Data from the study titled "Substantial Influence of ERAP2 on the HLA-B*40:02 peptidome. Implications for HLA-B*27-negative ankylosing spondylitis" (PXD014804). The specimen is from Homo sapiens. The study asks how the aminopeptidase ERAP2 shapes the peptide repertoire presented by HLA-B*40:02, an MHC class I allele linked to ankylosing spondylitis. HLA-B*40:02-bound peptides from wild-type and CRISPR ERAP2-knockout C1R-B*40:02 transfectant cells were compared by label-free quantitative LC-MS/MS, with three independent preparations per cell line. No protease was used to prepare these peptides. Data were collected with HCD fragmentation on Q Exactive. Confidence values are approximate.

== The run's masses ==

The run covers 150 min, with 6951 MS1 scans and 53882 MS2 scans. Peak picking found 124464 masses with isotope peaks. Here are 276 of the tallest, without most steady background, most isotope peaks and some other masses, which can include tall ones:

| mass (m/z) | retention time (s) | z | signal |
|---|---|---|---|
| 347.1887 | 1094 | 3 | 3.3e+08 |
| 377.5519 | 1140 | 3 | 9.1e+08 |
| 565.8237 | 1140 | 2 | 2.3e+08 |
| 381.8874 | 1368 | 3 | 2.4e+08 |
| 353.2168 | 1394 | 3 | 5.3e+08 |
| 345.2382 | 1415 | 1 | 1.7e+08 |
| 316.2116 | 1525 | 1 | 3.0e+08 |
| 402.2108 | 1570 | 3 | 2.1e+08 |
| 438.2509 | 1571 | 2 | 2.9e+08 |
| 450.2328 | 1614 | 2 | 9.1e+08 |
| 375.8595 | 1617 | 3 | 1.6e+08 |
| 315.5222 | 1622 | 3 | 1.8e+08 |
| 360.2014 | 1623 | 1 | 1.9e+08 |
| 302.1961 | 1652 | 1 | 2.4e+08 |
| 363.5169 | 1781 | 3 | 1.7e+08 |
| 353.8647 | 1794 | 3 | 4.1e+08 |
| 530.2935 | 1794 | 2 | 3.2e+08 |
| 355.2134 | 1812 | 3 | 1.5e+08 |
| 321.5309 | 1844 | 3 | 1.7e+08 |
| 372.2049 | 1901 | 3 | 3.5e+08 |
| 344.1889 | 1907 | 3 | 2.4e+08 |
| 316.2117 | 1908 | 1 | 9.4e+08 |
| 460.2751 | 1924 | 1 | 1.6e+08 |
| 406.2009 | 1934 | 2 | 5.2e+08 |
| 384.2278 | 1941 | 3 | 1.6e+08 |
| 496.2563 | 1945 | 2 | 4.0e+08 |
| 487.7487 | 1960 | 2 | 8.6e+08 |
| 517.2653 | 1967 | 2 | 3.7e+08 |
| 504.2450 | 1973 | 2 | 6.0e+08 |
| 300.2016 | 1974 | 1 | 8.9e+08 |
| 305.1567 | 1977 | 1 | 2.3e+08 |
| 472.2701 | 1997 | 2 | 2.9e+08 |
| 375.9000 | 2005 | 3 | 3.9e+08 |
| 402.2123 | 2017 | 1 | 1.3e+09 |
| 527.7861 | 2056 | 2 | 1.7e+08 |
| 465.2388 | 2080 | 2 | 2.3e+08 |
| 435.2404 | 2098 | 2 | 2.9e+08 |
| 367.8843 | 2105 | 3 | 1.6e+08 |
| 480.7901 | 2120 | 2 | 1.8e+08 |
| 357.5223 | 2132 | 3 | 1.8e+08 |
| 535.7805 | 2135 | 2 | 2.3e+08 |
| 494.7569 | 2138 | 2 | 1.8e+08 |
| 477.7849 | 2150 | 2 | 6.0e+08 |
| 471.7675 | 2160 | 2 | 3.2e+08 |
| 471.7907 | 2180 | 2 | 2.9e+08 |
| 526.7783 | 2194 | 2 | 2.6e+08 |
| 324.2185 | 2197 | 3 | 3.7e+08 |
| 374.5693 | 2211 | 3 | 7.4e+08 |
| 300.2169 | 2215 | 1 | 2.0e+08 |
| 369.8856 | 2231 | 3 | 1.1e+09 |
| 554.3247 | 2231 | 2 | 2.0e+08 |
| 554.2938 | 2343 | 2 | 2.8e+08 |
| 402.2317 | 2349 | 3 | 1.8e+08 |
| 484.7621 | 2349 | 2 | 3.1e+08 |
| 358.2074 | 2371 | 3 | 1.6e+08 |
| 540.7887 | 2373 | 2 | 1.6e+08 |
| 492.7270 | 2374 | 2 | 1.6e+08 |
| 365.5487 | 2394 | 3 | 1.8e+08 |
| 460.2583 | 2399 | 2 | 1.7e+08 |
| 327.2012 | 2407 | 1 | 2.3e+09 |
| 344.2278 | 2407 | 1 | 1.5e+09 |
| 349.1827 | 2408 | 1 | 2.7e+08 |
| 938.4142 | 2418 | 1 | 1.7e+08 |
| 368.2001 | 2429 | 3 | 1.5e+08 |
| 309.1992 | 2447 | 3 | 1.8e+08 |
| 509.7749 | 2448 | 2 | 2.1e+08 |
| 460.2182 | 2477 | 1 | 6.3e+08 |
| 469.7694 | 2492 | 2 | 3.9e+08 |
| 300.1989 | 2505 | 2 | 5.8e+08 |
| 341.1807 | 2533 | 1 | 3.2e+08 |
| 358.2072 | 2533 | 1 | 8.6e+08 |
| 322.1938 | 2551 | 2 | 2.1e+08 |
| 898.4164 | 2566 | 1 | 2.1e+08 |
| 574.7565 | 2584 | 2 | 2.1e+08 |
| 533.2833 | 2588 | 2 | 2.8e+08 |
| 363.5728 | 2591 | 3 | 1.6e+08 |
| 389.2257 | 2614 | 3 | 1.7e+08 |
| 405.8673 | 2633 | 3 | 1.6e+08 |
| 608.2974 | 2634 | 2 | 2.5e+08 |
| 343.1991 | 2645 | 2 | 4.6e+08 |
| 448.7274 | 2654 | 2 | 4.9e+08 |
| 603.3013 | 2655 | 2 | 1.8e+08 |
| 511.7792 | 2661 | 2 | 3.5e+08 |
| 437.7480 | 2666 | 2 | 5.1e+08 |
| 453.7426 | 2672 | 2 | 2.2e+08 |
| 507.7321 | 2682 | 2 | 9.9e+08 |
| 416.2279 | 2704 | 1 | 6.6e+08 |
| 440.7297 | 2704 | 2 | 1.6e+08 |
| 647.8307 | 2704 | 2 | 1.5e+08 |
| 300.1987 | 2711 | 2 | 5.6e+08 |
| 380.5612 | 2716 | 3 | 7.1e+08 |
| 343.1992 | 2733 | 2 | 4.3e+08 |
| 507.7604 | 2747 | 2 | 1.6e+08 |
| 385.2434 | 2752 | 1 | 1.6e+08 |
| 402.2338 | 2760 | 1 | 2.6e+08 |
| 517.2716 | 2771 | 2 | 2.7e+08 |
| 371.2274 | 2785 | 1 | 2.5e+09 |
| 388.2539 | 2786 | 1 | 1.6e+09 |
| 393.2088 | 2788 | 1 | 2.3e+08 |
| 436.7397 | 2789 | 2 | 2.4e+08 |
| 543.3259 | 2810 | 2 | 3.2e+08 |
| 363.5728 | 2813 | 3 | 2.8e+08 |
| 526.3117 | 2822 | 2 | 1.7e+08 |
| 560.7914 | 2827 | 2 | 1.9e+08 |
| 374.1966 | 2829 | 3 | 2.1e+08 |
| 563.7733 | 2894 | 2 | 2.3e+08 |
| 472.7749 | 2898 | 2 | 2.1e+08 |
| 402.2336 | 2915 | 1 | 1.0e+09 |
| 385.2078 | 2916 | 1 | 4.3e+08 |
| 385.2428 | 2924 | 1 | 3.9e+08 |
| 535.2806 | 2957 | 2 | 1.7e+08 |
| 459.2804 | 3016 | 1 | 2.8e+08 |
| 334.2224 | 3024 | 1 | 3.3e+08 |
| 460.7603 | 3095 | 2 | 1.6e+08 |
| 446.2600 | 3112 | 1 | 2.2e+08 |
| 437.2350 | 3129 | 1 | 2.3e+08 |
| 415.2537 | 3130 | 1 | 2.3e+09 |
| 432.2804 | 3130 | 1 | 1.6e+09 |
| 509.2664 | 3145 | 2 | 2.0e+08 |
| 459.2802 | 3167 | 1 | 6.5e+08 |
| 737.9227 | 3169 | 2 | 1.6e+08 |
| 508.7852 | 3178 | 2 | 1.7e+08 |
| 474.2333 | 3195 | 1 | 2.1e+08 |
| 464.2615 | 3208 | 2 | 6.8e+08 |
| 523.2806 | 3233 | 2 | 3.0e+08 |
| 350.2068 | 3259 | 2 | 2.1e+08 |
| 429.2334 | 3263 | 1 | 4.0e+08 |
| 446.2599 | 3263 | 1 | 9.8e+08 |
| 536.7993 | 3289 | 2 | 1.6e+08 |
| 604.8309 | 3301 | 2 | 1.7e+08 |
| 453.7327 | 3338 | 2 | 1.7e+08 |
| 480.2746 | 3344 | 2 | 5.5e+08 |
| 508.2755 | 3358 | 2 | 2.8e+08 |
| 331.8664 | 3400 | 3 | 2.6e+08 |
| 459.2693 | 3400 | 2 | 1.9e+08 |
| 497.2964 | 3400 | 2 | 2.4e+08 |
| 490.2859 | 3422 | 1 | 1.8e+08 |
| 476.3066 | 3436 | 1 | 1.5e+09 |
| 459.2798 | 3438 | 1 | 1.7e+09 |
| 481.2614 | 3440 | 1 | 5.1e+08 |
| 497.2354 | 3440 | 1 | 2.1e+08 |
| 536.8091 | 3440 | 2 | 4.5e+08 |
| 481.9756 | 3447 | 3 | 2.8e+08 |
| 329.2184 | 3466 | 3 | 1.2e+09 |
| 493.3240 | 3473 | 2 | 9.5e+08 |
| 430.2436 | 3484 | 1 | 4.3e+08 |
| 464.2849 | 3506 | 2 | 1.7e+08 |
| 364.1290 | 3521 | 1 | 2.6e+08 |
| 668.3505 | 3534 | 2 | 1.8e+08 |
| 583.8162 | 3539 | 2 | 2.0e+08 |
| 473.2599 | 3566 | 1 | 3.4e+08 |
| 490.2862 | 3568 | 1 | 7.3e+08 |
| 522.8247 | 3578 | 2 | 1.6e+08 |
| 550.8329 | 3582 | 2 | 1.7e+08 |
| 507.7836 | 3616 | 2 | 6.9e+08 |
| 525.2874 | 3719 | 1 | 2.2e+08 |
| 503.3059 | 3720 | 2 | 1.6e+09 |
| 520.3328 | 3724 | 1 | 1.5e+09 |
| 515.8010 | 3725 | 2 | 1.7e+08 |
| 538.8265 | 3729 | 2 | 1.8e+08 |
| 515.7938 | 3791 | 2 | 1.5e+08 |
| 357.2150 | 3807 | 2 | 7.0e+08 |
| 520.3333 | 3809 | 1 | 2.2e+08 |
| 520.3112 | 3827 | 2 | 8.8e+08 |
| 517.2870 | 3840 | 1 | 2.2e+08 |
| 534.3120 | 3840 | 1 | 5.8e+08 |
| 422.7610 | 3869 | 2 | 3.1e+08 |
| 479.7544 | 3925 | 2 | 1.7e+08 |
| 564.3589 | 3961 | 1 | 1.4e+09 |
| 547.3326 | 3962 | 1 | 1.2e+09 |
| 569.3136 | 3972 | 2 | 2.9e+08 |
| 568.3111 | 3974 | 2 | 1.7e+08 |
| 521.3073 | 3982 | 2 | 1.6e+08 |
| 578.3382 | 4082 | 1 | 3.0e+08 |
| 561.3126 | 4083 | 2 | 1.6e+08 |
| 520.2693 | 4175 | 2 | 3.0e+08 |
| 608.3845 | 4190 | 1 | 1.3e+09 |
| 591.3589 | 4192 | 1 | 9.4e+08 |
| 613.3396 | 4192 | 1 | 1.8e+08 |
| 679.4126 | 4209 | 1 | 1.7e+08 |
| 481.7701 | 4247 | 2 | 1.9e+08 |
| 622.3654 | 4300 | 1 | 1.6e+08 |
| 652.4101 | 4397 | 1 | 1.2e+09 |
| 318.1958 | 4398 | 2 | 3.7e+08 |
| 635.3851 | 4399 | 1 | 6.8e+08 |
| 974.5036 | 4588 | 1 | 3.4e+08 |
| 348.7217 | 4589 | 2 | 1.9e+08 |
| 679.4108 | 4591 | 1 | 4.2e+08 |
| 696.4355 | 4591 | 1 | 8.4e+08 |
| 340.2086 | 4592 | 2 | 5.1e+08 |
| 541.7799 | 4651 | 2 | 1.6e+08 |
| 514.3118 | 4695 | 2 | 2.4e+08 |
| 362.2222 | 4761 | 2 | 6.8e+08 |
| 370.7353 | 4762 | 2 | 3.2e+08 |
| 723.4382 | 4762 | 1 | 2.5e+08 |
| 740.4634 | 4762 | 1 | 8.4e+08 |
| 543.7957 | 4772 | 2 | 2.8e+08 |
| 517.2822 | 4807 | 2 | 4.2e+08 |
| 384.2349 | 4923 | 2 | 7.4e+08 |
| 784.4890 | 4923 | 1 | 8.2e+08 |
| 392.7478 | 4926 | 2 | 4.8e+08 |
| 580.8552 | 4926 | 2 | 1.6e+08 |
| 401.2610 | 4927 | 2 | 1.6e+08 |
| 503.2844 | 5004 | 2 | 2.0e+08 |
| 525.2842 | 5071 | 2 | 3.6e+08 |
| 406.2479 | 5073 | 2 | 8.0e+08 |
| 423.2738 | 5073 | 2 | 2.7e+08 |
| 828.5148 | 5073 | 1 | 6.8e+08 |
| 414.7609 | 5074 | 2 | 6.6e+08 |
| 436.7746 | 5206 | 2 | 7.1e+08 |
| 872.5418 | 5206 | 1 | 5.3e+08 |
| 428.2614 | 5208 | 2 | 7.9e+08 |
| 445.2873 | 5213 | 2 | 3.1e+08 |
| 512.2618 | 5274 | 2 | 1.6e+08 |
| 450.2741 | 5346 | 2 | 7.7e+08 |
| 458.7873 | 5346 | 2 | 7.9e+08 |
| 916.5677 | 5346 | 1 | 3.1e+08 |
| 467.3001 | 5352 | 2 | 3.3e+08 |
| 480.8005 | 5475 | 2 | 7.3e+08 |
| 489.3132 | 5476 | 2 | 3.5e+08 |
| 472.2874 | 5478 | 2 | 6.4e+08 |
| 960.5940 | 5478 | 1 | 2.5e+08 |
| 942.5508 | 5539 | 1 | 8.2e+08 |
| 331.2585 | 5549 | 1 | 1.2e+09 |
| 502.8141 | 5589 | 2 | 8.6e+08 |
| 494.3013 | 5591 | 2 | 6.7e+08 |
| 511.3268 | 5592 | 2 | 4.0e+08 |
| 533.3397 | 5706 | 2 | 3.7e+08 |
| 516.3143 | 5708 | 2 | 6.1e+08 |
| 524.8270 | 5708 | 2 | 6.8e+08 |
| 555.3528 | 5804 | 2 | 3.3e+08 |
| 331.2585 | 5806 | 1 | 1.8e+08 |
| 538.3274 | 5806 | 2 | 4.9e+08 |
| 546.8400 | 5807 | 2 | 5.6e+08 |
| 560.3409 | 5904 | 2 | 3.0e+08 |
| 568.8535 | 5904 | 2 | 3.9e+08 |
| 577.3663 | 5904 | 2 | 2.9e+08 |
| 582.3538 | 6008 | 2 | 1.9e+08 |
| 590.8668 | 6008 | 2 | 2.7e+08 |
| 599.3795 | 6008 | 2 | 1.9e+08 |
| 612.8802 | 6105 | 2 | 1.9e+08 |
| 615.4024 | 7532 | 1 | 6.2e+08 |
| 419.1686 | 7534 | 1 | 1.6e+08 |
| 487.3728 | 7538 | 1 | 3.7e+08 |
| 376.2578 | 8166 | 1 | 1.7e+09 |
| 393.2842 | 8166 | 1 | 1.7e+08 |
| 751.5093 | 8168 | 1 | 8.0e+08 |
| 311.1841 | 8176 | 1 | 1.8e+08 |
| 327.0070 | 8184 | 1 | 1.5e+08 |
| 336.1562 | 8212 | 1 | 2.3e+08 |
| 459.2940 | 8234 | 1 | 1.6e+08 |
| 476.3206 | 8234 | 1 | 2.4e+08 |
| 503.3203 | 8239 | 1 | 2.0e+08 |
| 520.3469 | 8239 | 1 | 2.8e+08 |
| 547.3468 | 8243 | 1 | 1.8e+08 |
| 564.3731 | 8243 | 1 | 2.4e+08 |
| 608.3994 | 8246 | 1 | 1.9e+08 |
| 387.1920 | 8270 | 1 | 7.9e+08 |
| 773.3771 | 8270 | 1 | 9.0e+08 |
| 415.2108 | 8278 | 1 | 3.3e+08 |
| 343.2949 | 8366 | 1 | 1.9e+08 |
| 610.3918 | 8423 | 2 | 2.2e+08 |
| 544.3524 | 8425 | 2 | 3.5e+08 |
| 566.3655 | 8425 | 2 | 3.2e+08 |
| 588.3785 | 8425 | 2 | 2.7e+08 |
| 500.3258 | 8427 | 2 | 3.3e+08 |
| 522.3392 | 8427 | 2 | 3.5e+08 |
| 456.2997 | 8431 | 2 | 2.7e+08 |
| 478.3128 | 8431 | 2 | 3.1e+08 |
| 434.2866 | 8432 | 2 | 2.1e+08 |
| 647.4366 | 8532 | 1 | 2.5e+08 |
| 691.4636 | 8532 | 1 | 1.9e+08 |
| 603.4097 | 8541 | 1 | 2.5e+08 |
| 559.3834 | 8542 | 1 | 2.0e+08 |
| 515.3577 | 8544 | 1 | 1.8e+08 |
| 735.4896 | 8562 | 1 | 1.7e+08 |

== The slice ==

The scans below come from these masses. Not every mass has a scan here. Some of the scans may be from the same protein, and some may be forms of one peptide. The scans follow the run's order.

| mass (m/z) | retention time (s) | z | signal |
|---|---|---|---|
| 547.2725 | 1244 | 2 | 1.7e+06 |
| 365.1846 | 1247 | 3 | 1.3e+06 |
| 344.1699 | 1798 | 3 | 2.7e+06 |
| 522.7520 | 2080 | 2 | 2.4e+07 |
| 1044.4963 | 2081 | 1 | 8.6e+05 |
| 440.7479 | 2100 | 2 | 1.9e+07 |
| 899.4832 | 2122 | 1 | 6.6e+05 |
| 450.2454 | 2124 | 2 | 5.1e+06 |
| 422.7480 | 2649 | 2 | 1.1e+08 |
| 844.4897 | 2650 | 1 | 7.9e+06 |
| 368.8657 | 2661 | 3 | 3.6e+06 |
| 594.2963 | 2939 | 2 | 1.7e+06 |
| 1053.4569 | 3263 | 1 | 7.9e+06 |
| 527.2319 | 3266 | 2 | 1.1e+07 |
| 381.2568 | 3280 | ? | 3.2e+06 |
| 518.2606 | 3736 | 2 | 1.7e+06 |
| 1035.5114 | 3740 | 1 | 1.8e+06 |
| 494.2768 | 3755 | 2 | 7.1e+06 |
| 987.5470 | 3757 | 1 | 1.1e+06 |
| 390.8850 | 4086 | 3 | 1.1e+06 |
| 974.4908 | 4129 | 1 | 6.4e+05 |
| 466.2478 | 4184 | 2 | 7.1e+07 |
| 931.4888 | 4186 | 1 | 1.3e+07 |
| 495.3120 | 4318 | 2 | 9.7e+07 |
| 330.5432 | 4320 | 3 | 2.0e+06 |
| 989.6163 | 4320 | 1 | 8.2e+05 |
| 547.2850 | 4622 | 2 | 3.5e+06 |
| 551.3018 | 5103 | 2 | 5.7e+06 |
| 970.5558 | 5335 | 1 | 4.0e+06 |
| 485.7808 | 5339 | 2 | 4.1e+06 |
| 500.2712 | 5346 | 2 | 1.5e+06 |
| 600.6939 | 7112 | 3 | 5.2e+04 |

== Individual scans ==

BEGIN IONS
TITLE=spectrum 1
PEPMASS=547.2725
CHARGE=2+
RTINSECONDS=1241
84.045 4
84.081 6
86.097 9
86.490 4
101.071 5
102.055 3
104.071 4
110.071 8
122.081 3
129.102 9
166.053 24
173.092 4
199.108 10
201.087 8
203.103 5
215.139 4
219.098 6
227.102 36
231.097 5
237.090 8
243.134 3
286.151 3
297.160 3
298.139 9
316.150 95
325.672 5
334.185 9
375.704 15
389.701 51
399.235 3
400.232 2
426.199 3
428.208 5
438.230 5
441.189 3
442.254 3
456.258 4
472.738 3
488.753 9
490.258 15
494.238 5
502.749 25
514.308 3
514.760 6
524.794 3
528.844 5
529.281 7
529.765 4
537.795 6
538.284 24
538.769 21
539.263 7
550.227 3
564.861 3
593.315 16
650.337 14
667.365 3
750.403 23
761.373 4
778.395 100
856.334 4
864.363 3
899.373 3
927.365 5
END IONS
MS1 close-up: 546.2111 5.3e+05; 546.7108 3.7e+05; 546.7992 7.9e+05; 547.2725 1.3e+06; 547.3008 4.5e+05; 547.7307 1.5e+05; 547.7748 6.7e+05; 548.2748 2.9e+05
Peak annotations: 84.05 E-H2O immonium; 86.10 L/I immonium; 101.07 Q immonium; 102.06 E immonium; 110.07 H immonium; 199.11 internal PE-CO; 201.09 y2-H2O; 215.14 internal EL-CO; 219.10 y2; 227.10 internal PE; 243.13 internal EL; 286.15 b2; 297.16 b5++; 298.14 y3-H2O; 316.15 y3; 325.67 b6++; 389.70 b7++; 399.24 b3; 426.20 y4-H2O; 438.23 b8++; 456.26 b4; 494.24 b9-NH3++; 502.75 b9++; 593.32 b5; 650.34 b6; 750.40 a7; 761.37 b7-NH3; 778.40 b7
Putative IDs:
1. RELGHGQPEA (secure)

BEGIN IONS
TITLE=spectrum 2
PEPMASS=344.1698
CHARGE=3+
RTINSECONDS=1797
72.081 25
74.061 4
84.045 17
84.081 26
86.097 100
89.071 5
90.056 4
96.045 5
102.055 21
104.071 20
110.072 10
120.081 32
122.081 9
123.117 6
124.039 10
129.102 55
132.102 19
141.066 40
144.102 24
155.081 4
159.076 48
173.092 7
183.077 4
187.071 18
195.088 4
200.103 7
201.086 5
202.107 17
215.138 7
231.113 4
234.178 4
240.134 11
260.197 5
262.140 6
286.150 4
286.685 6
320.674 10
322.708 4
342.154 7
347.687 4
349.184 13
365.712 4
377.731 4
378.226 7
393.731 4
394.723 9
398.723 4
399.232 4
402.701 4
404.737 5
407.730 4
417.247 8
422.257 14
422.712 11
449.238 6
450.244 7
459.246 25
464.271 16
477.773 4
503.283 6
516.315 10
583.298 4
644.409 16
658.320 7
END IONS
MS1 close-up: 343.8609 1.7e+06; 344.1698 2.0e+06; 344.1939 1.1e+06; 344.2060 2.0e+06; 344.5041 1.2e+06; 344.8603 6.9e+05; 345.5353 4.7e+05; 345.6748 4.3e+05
Peak annotations: 84.05 E-H2O immonium; 84.08 K-NH3 immonium; 86.10 L/I immonium; 102.06 E immonium; 110.07 H immonium; 120.08 F immonium; 159.08 a2; 187.07 b2; 262.14 y2; 320.67 y5++; 342.15 internal FGH; 349.18 y6++; 503.28 y4
Putative IDs:
1. GEFGHIQKD (secure)

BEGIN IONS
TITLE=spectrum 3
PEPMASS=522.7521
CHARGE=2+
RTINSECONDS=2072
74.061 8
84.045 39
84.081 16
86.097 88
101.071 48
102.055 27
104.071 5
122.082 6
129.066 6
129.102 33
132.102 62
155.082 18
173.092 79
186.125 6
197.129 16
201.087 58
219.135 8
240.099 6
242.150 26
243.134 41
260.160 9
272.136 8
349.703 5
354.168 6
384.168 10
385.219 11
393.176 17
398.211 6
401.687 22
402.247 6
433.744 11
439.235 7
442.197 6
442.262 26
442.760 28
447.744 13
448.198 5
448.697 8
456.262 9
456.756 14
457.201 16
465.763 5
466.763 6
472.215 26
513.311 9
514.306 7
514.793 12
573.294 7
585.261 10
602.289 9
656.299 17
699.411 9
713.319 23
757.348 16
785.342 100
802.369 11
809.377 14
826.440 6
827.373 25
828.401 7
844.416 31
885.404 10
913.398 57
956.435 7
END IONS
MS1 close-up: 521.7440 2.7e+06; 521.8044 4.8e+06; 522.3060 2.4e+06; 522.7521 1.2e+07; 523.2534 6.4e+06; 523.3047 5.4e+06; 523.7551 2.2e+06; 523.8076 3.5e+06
Peak annotations: 84.05 E-H2O immonium; 86.10 L/I immonium; 101.07 Q immonium; 102.06 E immonium; 132.10 y1; 173.09 a2; 201.09 b2; 242.15 y2-H2O; 243.13 y2-NH3; 260.16 y2; 272.14 internal DR; 384.17 b7-H2O++; 393.18 b7++; 448.20 b8-H2O++; 457.20 b8++; 472.22 b4; 656.30 b6; 757.35 a7; 785.34 b7; 844.42 y7; 885.40 a8; 913.40 b8; 956.44 y8-NH3
Putative IDs:
1. AEDRPSEQL (secure)

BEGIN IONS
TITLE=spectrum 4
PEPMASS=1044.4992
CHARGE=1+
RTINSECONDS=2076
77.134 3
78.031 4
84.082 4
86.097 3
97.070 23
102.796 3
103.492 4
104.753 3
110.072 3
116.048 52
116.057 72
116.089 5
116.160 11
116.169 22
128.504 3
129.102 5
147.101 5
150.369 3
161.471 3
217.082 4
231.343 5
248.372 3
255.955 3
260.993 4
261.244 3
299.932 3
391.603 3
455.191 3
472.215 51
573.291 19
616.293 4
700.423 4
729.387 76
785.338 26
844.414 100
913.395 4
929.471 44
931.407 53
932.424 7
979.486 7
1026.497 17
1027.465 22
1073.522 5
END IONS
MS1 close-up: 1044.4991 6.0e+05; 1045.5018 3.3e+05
The same neutral mass as scan 3, at another charge and at about the same time. Recurring here: that scan's b4, b7, b8 and y7.
Peak annotations: 86.10 L/I immonium; 217.08 internal SE; 455.19 b4-NH3; 472.22 b4; 573.29 y5; 729.39 y6; 785.34 b7; 844.41 y7; 913.40 b8; 1026.50 precursor-H2O; 1027.47 precursor-NH3
Putative IDs:
1. AEDRPSEQL (secure)

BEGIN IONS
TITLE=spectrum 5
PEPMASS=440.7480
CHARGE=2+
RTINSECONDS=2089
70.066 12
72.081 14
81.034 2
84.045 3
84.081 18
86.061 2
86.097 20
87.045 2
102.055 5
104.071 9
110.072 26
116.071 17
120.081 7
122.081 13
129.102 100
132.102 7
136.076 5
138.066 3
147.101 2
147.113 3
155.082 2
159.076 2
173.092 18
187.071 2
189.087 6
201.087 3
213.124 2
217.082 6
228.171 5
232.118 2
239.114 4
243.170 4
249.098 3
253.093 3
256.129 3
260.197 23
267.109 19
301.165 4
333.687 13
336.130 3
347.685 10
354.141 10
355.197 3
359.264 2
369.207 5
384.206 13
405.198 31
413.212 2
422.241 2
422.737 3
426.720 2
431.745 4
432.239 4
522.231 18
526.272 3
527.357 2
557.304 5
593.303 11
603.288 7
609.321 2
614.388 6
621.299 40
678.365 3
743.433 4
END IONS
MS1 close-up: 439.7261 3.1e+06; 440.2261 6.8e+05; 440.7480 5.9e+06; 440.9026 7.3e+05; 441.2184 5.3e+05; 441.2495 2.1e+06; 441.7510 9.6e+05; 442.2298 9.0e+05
Peak annotations: 70.07 P immonium; 72.08 V immonium; 84.05 E-H2O immonium; 84.08 K-NH3 immonium; 86.10 L/I immonium; 102.06 E immonium; 110.07 H immonium; 132.10 y1; 239.11 a2; 243.17 y2-NH3; 249.10 b2-H2O; 256.13 internal SPA; 260.20 y2; 267.11 b2; 336.13 b3-H2O; 354.14 b3; 355.20 internal SPAV; 359.26 y3; 431.75 precursor-H2O++; 432.24 precursor-NH3++; 522.23 b5; 527.36 y5; 593.30 a6; 603.29 b6-H2O; 614.39 y6; 621.30 b6; 743.43 y7
Putative IDs:
1. HESPAVKL (secure)

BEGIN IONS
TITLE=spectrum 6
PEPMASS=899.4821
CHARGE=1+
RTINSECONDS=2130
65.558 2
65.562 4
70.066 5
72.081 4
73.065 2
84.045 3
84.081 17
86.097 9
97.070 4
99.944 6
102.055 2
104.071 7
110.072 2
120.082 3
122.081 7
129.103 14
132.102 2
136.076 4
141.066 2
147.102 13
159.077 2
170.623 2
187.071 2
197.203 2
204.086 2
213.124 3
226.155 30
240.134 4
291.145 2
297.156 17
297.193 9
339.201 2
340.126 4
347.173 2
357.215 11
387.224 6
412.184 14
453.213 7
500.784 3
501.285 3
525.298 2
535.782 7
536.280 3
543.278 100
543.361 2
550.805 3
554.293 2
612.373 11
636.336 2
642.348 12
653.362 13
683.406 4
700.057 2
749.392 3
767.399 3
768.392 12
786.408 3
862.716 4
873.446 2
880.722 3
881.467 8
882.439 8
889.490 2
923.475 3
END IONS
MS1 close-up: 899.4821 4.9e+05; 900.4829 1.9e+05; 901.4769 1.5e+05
Peak annotations: 70.07 P immonium; 72.08 V immonium; 84.05 E-H2O immonium; 84.08 K-NH3 immonium; 86.10 L/I immonium; 102.06 E immonium; 132.10 y1; 297.16 internal PAQ; 357.22 b3; 412.18 internal PAQD; 525.30 b5; 543.28 y5; 636.34 b6-NH3; 642.35 y6; 653.36 b6; 768.39 b7; 881.47 precursor-H2O
Putative IDs:
1. KEVPAQDL (secure)

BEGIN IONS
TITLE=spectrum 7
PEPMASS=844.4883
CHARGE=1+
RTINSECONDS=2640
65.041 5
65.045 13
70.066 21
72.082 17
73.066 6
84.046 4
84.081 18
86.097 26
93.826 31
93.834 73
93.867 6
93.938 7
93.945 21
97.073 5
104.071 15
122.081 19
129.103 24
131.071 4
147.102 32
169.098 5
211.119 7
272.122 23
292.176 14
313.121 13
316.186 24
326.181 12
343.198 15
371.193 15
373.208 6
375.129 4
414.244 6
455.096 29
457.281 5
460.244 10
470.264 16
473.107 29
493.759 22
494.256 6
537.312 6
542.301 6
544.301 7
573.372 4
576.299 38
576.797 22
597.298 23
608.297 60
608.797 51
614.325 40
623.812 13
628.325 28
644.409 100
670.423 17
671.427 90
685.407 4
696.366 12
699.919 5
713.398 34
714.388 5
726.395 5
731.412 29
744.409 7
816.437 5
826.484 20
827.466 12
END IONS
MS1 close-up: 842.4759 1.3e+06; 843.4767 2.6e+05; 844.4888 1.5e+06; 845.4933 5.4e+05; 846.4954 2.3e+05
Peak annotations: 72.08 V immonium; 84.05 E-H2O immonium; 86.10 L/I immonium; 272.12 b3; 343.20 a4; 371.19 b4; 414.24 internal AVSR; 457.28 y4-NH3; 573.37 y5; 597.30 b6-NH3; 614.33 b6; 644.41 y6; 696.37 b7-NH3; 713.40 b7; 826.48 precursor-H2O; 827.47 precursor-NH3
Putative IDs:
1. AEAVSRVL (secure)

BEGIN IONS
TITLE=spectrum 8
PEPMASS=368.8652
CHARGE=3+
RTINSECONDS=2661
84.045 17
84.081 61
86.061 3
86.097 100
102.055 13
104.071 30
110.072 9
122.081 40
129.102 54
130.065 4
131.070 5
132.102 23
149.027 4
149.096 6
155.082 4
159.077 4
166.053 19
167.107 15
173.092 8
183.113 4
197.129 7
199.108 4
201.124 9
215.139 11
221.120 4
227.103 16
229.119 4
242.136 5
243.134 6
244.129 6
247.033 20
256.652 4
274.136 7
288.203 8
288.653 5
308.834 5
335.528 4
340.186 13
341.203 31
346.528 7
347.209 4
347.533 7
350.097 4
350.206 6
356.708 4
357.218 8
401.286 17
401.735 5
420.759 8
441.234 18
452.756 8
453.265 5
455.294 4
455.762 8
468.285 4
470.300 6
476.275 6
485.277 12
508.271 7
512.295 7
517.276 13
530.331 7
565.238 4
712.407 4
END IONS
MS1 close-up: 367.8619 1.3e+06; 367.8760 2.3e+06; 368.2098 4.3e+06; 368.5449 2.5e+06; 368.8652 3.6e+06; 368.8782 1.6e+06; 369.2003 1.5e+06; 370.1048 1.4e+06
Peak annotations: 84.05 E-H2O immonium; 86.10 L/I immonium; 102.06 E immonium; 132.10 y1; 173.09 a2; 288.20 y2; 347.53 precursor-CH4SO+++; 401.29 y3; 420.76 y7-CH4SO++; 452.76 y7++; 485.28 y8-CH4SO++; 508.27 y8-H2O++; 517.28 y8++; 530.33 y4
Putative IDs:
1. AERM(+15.99)AELRL (secure)

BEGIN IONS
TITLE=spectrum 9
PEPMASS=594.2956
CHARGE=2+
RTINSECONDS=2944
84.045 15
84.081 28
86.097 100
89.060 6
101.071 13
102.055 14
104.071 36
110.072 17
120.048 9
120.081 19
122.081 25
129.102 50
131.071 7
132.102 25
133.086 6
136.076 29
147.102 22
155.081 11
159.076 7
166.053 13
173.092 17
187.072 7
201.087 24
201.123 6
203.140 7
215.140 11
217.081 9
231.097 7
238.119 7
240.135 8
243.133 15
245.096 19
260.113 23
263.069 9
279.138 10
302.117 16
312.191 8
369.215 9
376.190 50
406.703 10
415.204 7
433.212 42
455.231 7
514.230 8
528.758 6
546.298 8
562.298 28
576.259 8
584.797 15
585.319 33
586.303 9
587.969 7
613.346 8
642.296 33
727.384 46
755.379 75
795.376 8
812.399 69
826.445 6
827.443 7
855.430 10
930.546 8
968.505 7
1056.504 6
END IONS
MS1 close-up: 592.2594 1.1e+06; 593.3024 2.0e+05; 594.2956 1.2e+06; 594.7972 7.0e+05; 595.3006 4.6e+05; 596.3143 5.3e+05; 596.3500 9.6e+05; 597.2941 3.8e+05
Peak annotations: 84.05 E-H2O immonium; 86.10 L/I immonium; 101.07 Q immonium; 102.06 E immonium; 132.10 y1; 215.14 y2-CH4SO; 279.14 y2; 302.12 internal GPM(+15.99); 312.19 y3-CH4SO; 369.22 y4-CH4SO; 376.19 y3; 406.70 b7++; 415.20 y4-H2O; 433.21 y4; 455.23 b8++; 514.23 b4; 546.30 y5; 562.30 precursor-CH4SO++; 642.30 b5; 727.38 a6; 755.38 b6; 795.38 b7-NH3; 812.40 b7; 1056.50 b9
Putative IDs:
1. RENNQIGPM(+15.99)L (secure)

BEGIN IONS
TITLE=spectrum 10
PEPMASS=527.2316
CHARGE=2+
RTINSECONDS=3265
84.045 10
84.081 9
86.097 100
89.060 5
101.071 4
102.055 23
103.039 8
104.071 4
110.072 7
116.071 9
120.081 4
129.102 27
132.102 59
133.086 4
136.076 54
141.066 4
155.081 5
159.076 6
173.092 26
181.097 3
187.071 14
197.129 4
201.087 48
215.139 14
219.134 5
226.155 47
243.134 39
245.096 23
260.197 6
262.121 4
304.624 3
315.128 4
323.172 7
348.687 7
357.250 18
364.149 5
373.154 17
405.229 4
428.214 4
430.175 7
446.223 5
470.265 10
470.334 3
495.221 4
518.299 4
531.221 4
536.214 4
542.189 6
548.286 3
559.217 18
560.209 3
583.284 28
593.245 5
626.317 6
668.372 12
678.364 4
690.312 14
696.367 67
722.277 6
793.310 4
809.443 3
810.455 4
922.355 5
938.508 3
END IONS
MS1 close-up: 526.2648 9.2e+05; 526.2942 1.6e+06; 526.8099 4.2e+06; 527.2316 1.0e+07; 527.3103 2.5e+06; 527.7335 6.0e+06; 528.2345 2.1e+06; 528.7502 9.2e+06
Peak annotations: 84.05 E-H2O immonium; 86.10 L/I immonium; 101.07 Q immonium; 102.06 E immonium; 132.10 y1; 136.08 Y immonium; 159.08 internal GE-CO; 173.09 a2; 187.07 internal GE; 201.09 b2; 243.13 y2-H2O; 245.10 internal PM(+15.99); 315.13 internal QGE; 364.15 b3; 373.15 internal PM(+15.99)Q; 428.21 y4-H2O; 430.18 internal PM(+15.99)QG; 446.22 y4; 536.21 internal YPM(+15.99)Q; 559.22 internal PM(+15.99)QGE; 626.32 y6-CH4SO; 690.31 y6; 793.31 b7; 922.36 b8
Putative IDs:
1. AEYPM(+15.99)QGEL (secure)
Probable second peptide in the scan: REPAELPKL, charge 2, m/z 526.81; its peaks: 260.20 y2; 357.25 y3; 470.33 y4; 583.28 b5; 696.37 b6

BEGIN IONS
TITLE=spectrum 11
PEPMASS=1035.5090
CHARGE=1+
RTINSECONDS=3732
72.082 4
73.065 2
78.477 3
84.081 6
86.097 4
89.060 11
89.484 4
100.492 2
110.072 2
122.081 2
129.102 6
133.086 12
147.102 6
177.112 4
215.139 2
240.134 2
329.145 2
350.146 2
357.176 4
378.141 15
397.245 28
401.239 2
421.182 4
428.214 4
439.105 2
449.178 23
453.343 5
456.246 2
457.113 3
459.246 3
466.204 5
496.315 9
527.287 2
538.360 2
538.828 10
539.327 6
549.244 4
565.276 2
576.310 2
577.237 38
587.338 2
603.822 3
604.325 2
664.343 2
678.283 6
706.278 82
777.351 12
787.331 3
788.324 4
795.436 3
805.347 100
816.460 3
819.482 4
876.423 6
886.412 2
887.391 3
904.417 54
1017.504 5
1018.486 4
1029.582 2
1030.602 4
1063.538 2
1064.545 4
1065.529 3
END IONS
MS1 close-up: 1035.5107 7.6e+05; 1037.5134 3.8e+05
Peak annotations: 72.08 V immonium; 86.10 L/I immonium; 110.07 H immonium; 329.15 internal AQE; 350.15 a3; 357.18 internal QEV; 378.14 b3; 421.18 a4; 428.21 internal AQEV; 449.18 b4; 456.25 internal QEVV; 466.20 internal EHAQ; 549.24 a5; 577.24 b5; 587.34 y5; 678.28 a6; 706.28 b6; 777.35 a7; 787.33 b7-H2O; 788.32 b7-NH3; 795.44 y7; 805.35 b7; 876.42 a8; 886.41 b8-H2O; 887.39 b8-NH3; 904.42 b8; 1017.50 precursor-H2O; 1018.49 precursor-NH3
Putative IDs:
1. (-17.03)-QEHAQEVVL (secure)

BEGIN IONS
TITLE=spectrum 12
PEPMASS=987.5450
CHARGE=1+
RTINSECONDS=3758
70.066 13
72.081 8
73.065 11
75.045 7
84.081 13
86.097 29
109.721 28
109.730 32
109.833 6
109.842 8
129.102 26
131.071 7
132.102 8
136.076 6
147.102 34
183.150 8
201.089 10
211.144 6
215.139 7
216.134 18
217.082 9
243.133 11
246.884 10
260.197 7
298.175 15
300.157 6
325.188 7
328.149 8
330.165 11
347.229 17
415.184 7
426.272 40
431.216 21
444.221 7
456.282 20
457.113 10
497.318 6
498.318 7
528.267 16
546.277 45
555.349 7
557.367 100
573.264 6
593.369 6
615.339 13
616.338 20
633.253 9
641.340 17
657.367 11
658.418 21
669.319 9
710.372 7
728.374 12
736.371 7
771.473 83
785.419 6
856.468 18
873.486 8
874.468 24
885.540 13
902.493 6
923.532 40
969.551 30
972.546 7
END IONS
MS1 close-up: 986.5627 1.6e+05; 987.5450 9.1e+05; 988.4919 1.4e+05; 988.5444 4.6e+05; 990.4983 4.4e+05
Peak annotations: 72.08 V immonium; 86.10 L/I immonium; 132.10 y1; 217.08 b2; 444.22 b4; 573.26 b5; 669.32 b6-NH3; 771.47 y7; 785.42 b7
Putative IDs:
1. SEARELVAL (secure)

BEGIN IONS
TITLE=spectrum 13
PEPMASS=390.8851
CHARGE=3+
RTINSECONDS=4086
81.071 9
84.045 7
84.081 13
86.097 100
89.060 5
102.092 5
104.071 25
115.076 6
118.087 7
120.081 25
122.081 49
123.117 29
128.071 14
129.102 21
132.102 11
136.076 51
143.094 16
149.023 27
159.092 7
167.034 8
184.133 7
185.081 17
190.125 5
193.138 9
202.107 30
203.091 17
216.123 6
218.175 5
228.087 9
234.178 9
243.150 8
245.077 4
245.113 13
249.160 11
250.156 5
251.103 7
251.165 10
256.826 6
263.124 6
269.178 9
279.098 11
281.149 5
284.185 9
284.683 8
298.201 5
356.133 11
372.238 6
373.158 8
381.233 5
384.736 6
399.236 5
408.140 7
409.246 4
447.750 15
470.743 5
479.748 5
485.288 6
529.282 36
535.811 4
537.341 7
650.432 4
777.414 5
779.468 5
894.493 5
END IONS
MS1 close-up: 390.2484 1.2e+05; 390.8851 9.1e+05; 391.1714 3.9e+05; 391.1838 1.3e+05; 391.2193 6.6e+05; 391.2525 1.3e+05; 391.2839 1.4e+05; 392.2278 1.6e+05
Peak annotations: 84.05 E-H2O immonium; 84.08 K-NH3 immonium; 86.10 L/I immonium; 118.09 y1; 136.08 Y immonium; 249.16 a2; 269.18 y4++; 281.15 y2; 381.23 y6-H2O++; 408.14 internal YDE; 409.25 y3; 447.75 y7++; 529.28 y8++; 537.34 y4; 650.43 y5; 779.47 y6; 894.49 y7
Putative IDs:
1. LYDEIKKYV (secure)

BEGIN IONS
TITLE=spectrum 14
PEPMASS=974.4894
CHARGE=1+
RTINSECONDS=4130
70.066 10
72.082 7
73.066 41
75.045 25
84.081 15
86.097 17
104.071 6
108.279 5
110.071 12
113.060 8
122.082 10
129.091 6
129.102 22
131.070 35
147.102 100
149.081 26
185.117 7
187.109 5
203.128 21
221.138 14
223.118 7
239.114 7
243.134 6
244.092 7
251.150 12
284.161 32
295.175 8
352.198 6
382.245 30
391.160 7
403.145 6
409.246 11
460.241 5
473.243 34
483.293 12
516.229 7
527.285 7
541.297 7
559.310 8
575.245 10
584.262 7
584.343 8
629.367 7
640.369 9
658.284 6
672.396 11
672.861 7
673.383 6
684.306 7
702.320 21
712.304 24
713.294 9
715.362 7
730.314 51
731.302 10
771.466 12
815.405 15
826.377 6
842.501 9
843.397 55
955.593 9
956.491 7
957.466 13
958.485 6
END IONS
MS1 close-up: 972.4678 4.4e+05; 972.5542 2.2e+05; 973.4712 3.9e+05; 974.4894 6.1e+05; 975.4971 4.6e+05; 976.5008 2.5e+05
Peak annotations: 86.10 L/I immonium; 110.07 H immonium; 244.09 b2; 352.20 internal THI; 382.25 y3; 391.16 b3; 483.29 y4; 575.25 b5-H2O; 584.34 y5; 702.32 a6; 712.30 b6-H2O; 713.29 b6-NH3; 730.31 b6; 815.41 a7; 826.38 b7-NH3; 843.40 b7; 957.47 precursor-NH3
Putative IDs:
1. NEFTTHIL (probable)

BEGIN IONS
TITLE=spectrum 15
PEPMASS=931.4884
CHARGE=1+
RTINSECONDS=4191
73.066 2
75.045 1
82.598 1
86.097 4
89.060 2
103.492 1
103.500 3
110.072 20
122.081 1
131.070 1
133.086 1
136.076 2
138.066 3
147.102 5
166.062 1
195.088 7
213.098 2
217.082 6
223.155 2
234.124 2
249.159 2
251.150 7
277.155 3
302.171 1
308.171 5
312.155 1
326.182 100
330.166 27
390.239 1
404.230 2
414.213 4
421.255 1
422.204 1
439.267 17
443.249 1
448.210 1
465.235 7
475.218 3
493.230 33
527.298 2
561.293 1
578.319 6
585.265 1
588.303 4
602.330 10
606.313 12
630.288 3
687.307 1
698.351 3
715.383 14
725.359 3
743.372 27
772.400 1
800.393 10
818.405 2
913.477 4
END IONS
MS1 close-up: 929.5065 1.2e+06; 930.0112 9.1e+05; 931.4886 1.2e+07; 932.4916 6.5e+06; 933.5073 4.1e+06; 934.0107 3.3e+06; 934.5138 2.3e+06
Peak annotations: 86.10 L/I immonium; 110.07 H immonium; 136.08 Y immonium; 195.09 internal HG; 217.08 b2; 223.16 internal IH-CO; 249.16 internal IY-CO; 251.15 internal IH; 277.16 internal IY; 302.17 a3; 308.17 y3-H2O; 326.18 y3; 330.17 b3; 390.24 internal IYI; 414.21 internal YIH; 421.26 y4-H2O; 439.27 y4; 465.24 a4; 475.22 b4-H2O; 493.23 b4; 527.30 internal IYIH; 578.32 a5; 588.30 b5-H2O; 602.33 y5; 606.31 b5; 725.36 b6-H2O; 743.37 b6; 772.40 a7; 800.39 b7; 913.48 precursor-H2O
Putative IDs:
1. SEIYIHGL (secure)

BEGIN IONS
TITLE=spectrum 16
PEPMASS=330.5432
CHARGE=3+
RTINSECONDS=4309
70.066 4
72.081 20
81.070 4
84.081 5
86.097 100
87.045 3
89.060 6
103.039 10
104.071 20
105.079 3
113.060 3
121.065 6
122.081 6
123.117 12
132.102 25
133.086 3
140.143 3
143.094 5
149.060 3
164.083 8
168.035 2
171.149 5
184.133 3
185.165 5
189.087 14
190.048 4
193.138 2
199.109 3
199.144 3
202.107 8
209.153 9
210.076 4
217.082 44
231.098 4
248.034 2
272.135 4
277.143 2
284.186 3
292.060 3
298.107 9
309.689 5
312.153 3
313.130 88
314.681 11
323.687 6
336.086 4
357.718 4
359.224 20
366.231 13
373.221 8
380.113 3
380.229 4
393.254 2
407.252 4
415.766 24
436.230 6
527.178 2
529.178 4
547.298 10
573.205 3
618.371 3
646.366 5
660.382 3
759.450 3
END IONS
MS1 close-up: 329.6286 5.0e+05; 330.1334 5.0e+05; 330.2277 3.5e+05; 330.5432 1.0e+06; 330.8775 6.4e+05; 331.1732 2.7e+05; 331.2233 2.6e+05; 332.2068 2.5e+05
Peak annotations: 72.08 V immonium; 84.08 K-NH3 immonium; 86.10 L/I immonium; 132.10 y1; 272.14 b2; 314.68 b5-H2O++; 323.69 b5++; 373.22 b6++; 547.30 b4; 618.37 a5; 646.37 b5
Putative IDs:
1. RDFKVVLL (probable)

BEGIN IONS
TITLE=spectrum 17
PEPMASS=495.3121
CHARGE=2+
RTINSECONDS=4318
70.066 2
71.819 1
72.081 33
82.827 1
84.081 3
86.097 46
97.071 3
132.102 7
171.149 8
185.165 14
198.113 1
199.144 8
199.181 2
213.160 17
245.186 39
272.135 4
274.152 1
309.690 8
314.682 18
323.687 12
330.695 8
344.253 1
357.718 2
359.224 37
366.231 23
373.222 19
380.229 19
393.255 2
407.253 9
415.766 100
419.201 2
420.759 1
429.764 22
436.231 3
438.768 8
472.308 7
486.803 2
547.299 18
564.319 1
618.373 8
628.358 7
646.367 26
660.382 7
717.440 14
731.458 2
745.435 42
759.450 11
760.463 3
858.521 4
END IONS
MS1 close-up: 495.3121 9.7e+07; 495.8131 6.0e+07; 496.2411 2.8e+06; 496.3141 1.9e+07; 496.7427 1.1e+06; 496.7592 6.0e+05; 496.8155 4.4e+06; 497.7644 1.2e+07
Same neutral mass as scan 16, at another charge and at about the same time. Recurring here: scan 16's b2, b4, b5, b5++, b6++ and y1.
Peak annotations: 72.08 V immonium; 84.08 K-NH3 immonium; 86.10 L/I immonium; 132.10 y1; 171.15 internal VV-CO; 185.17 internal VL-CO; 199.14 internal VV; 213.16 internal VL; 245.19 y2; 272.14 b2; 274.15 b4++; 314.68 b5-H2O++; 323.69 b5++; 344.25 y3; 373.22 b6++; 419.20 b3; 420.76 b7-H2O++; 429.76 b7++; 486.80 precursor-NH3++; 547.30 b4; 618.37 a5; 628.36 b5-H2O; 646.37 b5; 717.44 a6; 745.44 b6; 858.52 b7
Putative IDs:
1. RDFKVVLL (secure)

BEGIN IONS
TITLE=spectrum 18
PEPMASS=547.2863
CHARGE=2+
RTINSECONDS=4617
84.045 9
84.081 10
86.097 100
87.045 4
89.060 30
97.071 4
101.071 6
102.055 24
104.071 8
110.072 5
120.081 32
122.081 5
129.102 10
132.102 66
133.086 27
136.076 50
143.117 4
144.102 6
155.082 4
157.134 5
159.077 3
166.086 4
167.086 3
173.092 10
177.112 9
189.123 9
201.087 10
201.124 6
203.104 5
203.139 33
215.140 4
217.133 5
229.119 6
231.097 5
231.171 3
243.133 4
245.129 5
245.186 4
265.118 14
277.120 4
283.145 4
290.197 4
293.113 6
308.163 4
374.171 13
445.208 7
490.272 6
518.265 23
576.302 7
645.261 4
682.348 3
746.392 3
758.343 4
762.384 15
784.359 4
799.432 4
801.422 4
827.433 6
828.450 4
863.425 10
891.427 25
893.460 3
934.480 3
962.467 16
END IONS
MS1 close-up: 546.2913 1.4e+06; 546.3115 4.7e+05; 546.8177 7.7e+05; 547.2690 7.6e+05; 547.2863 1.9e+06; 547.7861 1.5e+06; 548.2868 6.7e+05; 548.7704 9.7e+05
Peak annotations: 84.05 E-H2O immonium; 84.08 K-NH3 immonium; 86.10 L/I immonium; 102.06 E immonium; 120.08 F immonium; 132.10 y1; 173.09 internal EA-CO; 201.09 internal EA; 203.14 y2; 217.13 internal PF-CO; 245.13 internal PF; 277.12 internal FE; 308.16 b5++; 374.17 internal PFE; 445.21 internal PFEA; 490.27 a4; 518.27 b4; 576.30 y5; 762.38 b6; 827.43 b7-CH4SO; 891.43 b7; 962.47 b8
Putative IDs:
1. KEM(+15.99)IPFEAL (secure)

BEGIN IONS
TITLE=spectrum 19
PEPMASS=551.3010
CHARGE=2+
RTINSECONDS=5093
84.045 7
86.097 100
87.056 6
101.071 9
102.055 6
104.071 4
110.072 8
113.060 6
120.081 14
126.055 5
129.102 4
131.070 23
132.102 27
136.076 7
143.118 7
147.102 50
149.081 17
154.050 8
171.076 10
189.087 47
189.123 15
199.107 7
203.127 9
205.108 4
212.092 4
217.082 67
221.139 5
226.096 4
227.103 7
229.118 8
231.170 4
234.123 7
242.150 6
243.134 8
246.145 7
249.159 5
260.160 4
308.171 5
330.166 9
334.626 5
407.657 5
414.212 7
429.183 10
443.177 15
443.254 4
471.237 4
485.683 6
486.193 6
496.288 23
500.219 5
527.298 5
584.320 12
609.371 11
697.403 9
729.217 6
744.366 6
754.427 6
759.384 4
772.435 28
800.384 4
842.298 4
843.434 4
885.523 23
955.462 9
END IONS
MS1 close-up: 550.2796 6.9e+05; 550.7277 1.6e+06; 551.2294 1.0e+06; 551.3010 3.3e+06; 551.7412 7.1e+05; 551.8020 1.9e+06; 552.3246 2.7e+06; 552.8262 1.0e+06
Against scan 15, this peptide measures about 170.11 Da heavier. Recurring here: scan 15's b2 and b3. Moved by the same mass: that scan's y3 to 496.29 (y5 here), y4 to 609.37 (y6 here), y5 to 772.44 (y7 here).
Peak annotations: 84.05 E-H2O immonium; 86.10 L/I immonium; 102.06 E immonium; 110.07 H immonium; 132.10 y1; 136.08 Y immonium; 189.09 a2; 189.12 y2; 217.08 b2; 243.13 internal EI; 308.17 internal IHG; 330.17 b3; 414.21 internal YIH; 471.24 internal YIHG; 496.29 y5; 527.30 internal IYIH; 609.37 y6; 772.44 y7; 885.52 y8
Putative IDs:
1. SEIYIHGLGL (secure)

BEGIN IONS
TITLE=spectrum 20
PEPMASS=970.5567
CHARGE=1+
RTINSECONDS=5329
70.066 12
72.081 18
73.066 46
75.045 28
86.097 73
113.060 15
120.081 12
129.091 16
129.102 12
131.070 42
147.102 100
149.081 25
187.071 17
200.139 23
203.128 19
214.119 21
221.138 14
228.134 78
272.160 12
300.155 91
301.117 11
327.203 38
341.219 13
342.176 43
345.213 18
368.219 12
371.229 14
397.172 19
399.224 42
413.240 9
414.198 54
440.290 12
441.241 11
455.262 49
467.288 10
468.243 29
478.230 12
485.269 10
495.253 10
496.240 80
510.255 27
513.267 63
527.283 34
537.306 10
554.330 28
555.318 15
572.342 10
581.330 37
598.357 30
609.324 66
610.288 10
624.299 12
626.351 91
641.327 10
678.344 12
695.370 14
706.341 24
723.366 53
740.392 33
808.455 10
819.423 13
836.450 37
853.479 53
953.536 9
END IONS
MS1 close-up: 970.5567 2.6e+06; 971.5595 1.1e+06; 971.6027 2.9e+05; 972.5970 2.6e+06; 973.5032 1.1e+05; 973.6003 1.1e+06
Peak annotations: 72.08 V immonium; 86.10 L/I immonium; 187.07 b2; 200.14 internal NI-CO; 214.12 internal VN; 228.13 internal NI; 272.16 a3; 300.16 b3; 327.20 y3-H2O; 341.22 internal INL; 342.18 internal NIN; 345.21 y3; 371.23 a4; 399.22 b4; 440.29 y4-H2O; 455.26 internal NINL; 485.27 a5; 495.25 b5-H2O; 496.24 b5-NH3; 513.27 b5; 555.32 y5-NH3; 572.34 y5; 598.36 a6; 609.32 b6-NH3; 626.35 b6; 723.37 b7-NH3; 740.39 b7; 836.45 b8-NH3; 853.48 b8; 953.54 precursor-NH3
Putative IDs:
1. GEIVNINLV (secure)

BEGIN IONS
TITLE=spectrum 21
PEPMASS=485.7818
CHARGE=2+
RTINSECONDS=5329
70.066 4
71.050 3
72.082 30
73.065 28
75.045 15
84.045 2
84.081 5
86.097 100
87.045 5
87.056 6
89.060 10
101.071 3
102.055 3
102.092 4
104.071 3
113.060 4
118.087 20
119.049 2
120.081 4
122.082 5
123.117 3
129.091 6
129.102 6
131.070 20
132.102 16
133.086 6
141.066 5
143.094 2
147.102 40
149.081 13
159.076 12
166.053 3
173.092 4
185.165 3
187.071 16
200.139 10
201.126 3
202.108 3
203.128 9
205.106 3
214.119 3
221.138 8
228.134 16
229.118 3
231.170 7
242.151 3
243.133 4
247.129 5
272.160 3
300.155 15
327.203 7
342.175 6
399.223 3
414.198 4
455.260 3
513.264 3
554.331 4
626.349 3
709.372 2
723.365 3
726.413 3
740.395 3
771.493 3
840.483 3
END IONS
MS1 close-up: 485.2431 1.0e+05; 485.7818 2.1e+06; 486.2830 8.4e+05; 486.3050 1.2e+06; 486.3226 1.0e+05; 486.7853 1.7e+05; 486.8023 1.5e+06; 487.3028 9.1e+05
The same neutral mass as scan 20, at another charge and at about the same time. Recurring here: that scan's b2, b3, b4, b5, b6 and b7.
Peak annotations: 72.08 V immonium; 84.05 E-H2O immonium; 86.10 L/I immonium; 87.06 N immonium; 102.06 E immonium; 118.09 y1; 159.08 a2; 187.07 b2; 231.17 y2; 272.16 a3; 300.16 b3; 327.20 y3-H2O; 342.18 internal NIN; 399.22 b4; 455.26 internal NINL; 513.26 b5; 626.35 b6; 723.37 b7-NH3; 740.40 b7
Putative IDs:
1. GEIVNINLV (secure)

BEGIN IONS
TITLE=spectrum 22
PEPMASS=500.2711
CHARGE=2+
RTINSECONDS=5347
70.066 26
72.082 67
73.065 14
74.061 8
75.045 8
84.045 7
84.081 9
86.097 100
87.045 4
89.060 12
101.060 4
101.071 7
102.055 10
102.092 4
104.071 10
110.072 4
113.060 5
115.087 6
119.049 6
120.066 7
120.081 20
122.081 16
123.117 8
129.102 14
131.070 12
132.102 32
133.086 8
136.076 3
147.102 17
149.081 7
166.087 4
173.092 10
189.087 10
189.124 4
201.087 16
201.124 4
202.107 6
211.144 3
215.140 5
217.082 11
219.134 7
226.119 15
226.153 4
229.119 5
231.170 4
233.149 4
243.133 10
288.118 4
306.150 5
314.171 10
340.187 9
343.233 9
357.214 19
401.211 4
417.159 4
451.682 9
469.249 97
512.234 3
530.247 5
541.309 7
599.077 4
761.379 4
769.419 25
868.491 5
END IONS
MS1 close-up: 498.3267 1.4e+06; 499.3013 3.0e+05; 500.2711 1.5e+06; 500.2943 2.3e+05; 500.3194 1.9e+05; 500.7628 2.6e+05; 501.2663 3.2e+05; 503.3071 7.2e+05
Peak annotations: 70.07 P immonium; 84.05 E-H2O immonium; 86.10 L/I immonium; 101.07 Q immonium; 102.06 E immonium; 132.10 y1; 189.09 a2; 217.08 b2; 243.13 y2-NH3; 288.12 b3; 314.17 internal AEL; 340.19 y3-NH3; 357.21 y3; 417.16 b4; 512.23 b5-H2O; 530.25 b5
Putative IDs:
1. SEAELLPQL (secure)

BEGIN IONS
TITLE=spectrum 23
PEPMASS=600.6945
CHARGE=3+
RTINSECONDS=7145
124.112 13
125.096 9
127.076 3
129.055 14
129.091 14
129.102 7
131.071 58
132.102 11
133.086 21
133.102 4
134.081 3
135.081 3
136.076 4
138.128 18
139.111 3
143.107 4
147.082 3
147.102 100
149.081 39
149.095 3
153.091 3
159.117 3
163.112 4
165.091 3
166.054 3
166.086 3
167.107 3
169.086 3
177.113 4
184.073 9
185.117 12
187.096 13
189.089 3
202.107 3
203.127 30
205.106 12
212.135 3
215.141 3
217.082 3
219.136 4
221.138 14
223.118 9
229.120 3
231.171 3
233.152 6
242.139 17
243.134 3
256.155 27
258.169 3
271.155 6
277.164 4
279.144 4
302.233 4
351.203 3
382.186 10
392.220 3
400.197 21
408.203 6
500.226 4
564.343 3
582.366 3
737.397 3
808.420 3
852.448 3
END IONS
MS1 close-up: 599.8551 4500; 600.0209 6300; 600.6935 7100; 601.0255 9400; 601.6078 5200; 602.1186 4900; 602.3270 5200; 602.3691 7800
Peak annotations: -
Putative IDs: none found

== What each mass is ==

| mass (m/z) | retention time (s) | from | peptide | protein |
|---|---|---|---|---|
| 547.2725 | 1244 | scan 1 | RELGHGQPEA | HDAC7 |
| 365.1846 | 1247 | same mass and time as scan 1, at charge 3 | RELGHGQPEA | HDAC7 |
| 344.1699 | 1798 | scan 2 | GEFGHIQKD | CNBP |
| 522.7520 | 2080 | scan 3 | AEDRPSEQL | HDAC7 |
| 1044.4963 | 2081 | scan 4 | AEDRPSEQL | HDAC7 |
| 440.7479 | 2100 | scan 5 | HESPAVKL | CDC7 |
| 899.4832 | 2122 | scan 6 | KEVPAQDL | CDC7 |
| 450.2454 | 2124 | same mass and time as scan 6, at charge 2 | KEVPAQDL | CDC7 |
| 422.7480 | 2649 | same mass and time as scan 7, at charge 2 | AEAVSRVL | ATOX1 |
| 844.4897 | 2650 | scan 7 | AEAVSRVL | ATOX1 |
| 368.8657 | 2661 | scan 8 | AERM(+15.99)AELRL | ZNFX1 |
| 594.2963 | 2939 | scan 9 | RENNQIGPM(+15.99)L | ZNFX1 |
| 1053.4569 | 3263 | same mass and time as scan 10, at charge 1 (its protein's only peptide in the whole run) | AEYPM(+15.99)QGEL | CXXC5 (rests on one peptide) |
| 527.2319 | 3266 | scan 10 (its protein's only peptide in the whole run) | AEYPM(+15.99)QGEL | CXXC5 (rests on one peptide) |
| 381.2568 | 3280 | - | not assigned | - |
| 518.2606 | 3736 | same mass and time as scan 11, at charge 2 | (-17.03)-QEHAQEVVL | PUM3 |
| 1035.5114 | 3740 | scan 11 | (-17.03)-QEHAQEVVL | PUM3 |
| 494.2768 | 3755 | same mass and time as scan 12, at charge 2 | SEARELVAL | CYP1B1 |
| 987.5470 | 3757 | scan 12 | SEARELVAL | CYP1B1 |
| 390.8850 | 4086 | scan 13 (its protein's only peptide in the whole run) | LYDEIKKYV | SLC25A4 (rests on one peptide) |
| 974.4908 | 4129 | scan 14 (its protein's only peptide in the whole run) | NEFTTHIL | RPA2 (rests on one peptide) |
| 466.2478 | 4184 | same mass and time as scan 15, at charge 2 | SEIYIHGL | POP7 |
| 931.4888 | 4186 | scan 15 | SEIYIHGL | POP7 |
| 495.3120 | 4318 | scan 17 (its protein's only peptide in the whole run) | RDFKVVLL | RFC3 (rests on one peptide) |
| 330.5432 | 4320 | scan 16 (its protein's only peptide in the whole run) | RDFKVVLL | RFC3 (rests on one peptide) |
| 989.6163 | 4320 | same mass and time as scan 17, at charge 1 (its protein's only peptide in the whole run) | RDFKVVLL | RFC3 (rests on one peptide) |
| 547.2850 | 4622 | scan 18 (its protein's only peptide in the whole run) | KEM(+15.99)IPFEAL | TMEM170A (rests on one peptide) |
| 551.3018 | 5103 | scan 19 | SEIYIHGLGL | POP7 |
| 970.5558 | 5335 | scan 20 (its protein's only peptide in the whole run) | GEIVNINLV | RBMX2 (rests on one peptide) |
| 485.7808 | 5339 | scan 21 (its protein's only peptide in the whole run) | GEIVNINLV | RBMX2 (rests on one peptide) |
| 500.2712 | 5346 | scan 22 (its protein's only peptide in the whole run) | SEAELLPQL | REPS2 (rests on one peptide) |
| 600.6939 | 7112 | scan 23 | not assigned | - |

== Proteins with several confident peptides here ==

- Scans 1, 3 and 4: 2 peptides of Histone deacetylase 7 (HDAC7, Q8WUI4). These scans cover residues 427-436 and 935-943 of its 952 residues.
- Scans 5 and 6: 2 peptides of Cell division cycle 7-related protein kinase (CDC7, O00311). These scans cover residues 300-307 and 451-458 of its 574 residues.
- Scans 8 and 9: 2 peptides of NFX1-type zinc finger-containing protein 1 (ZNFX1, Q9P2E3). These scans cover residues 960-968 and 1251-1260 of its 1918 residues.
- Scans 15 and 19: 2 peptides of Ribonuclease P protein subunit p20 (POP7, O75817). These scans cover residues 67-76 of its 140 residues.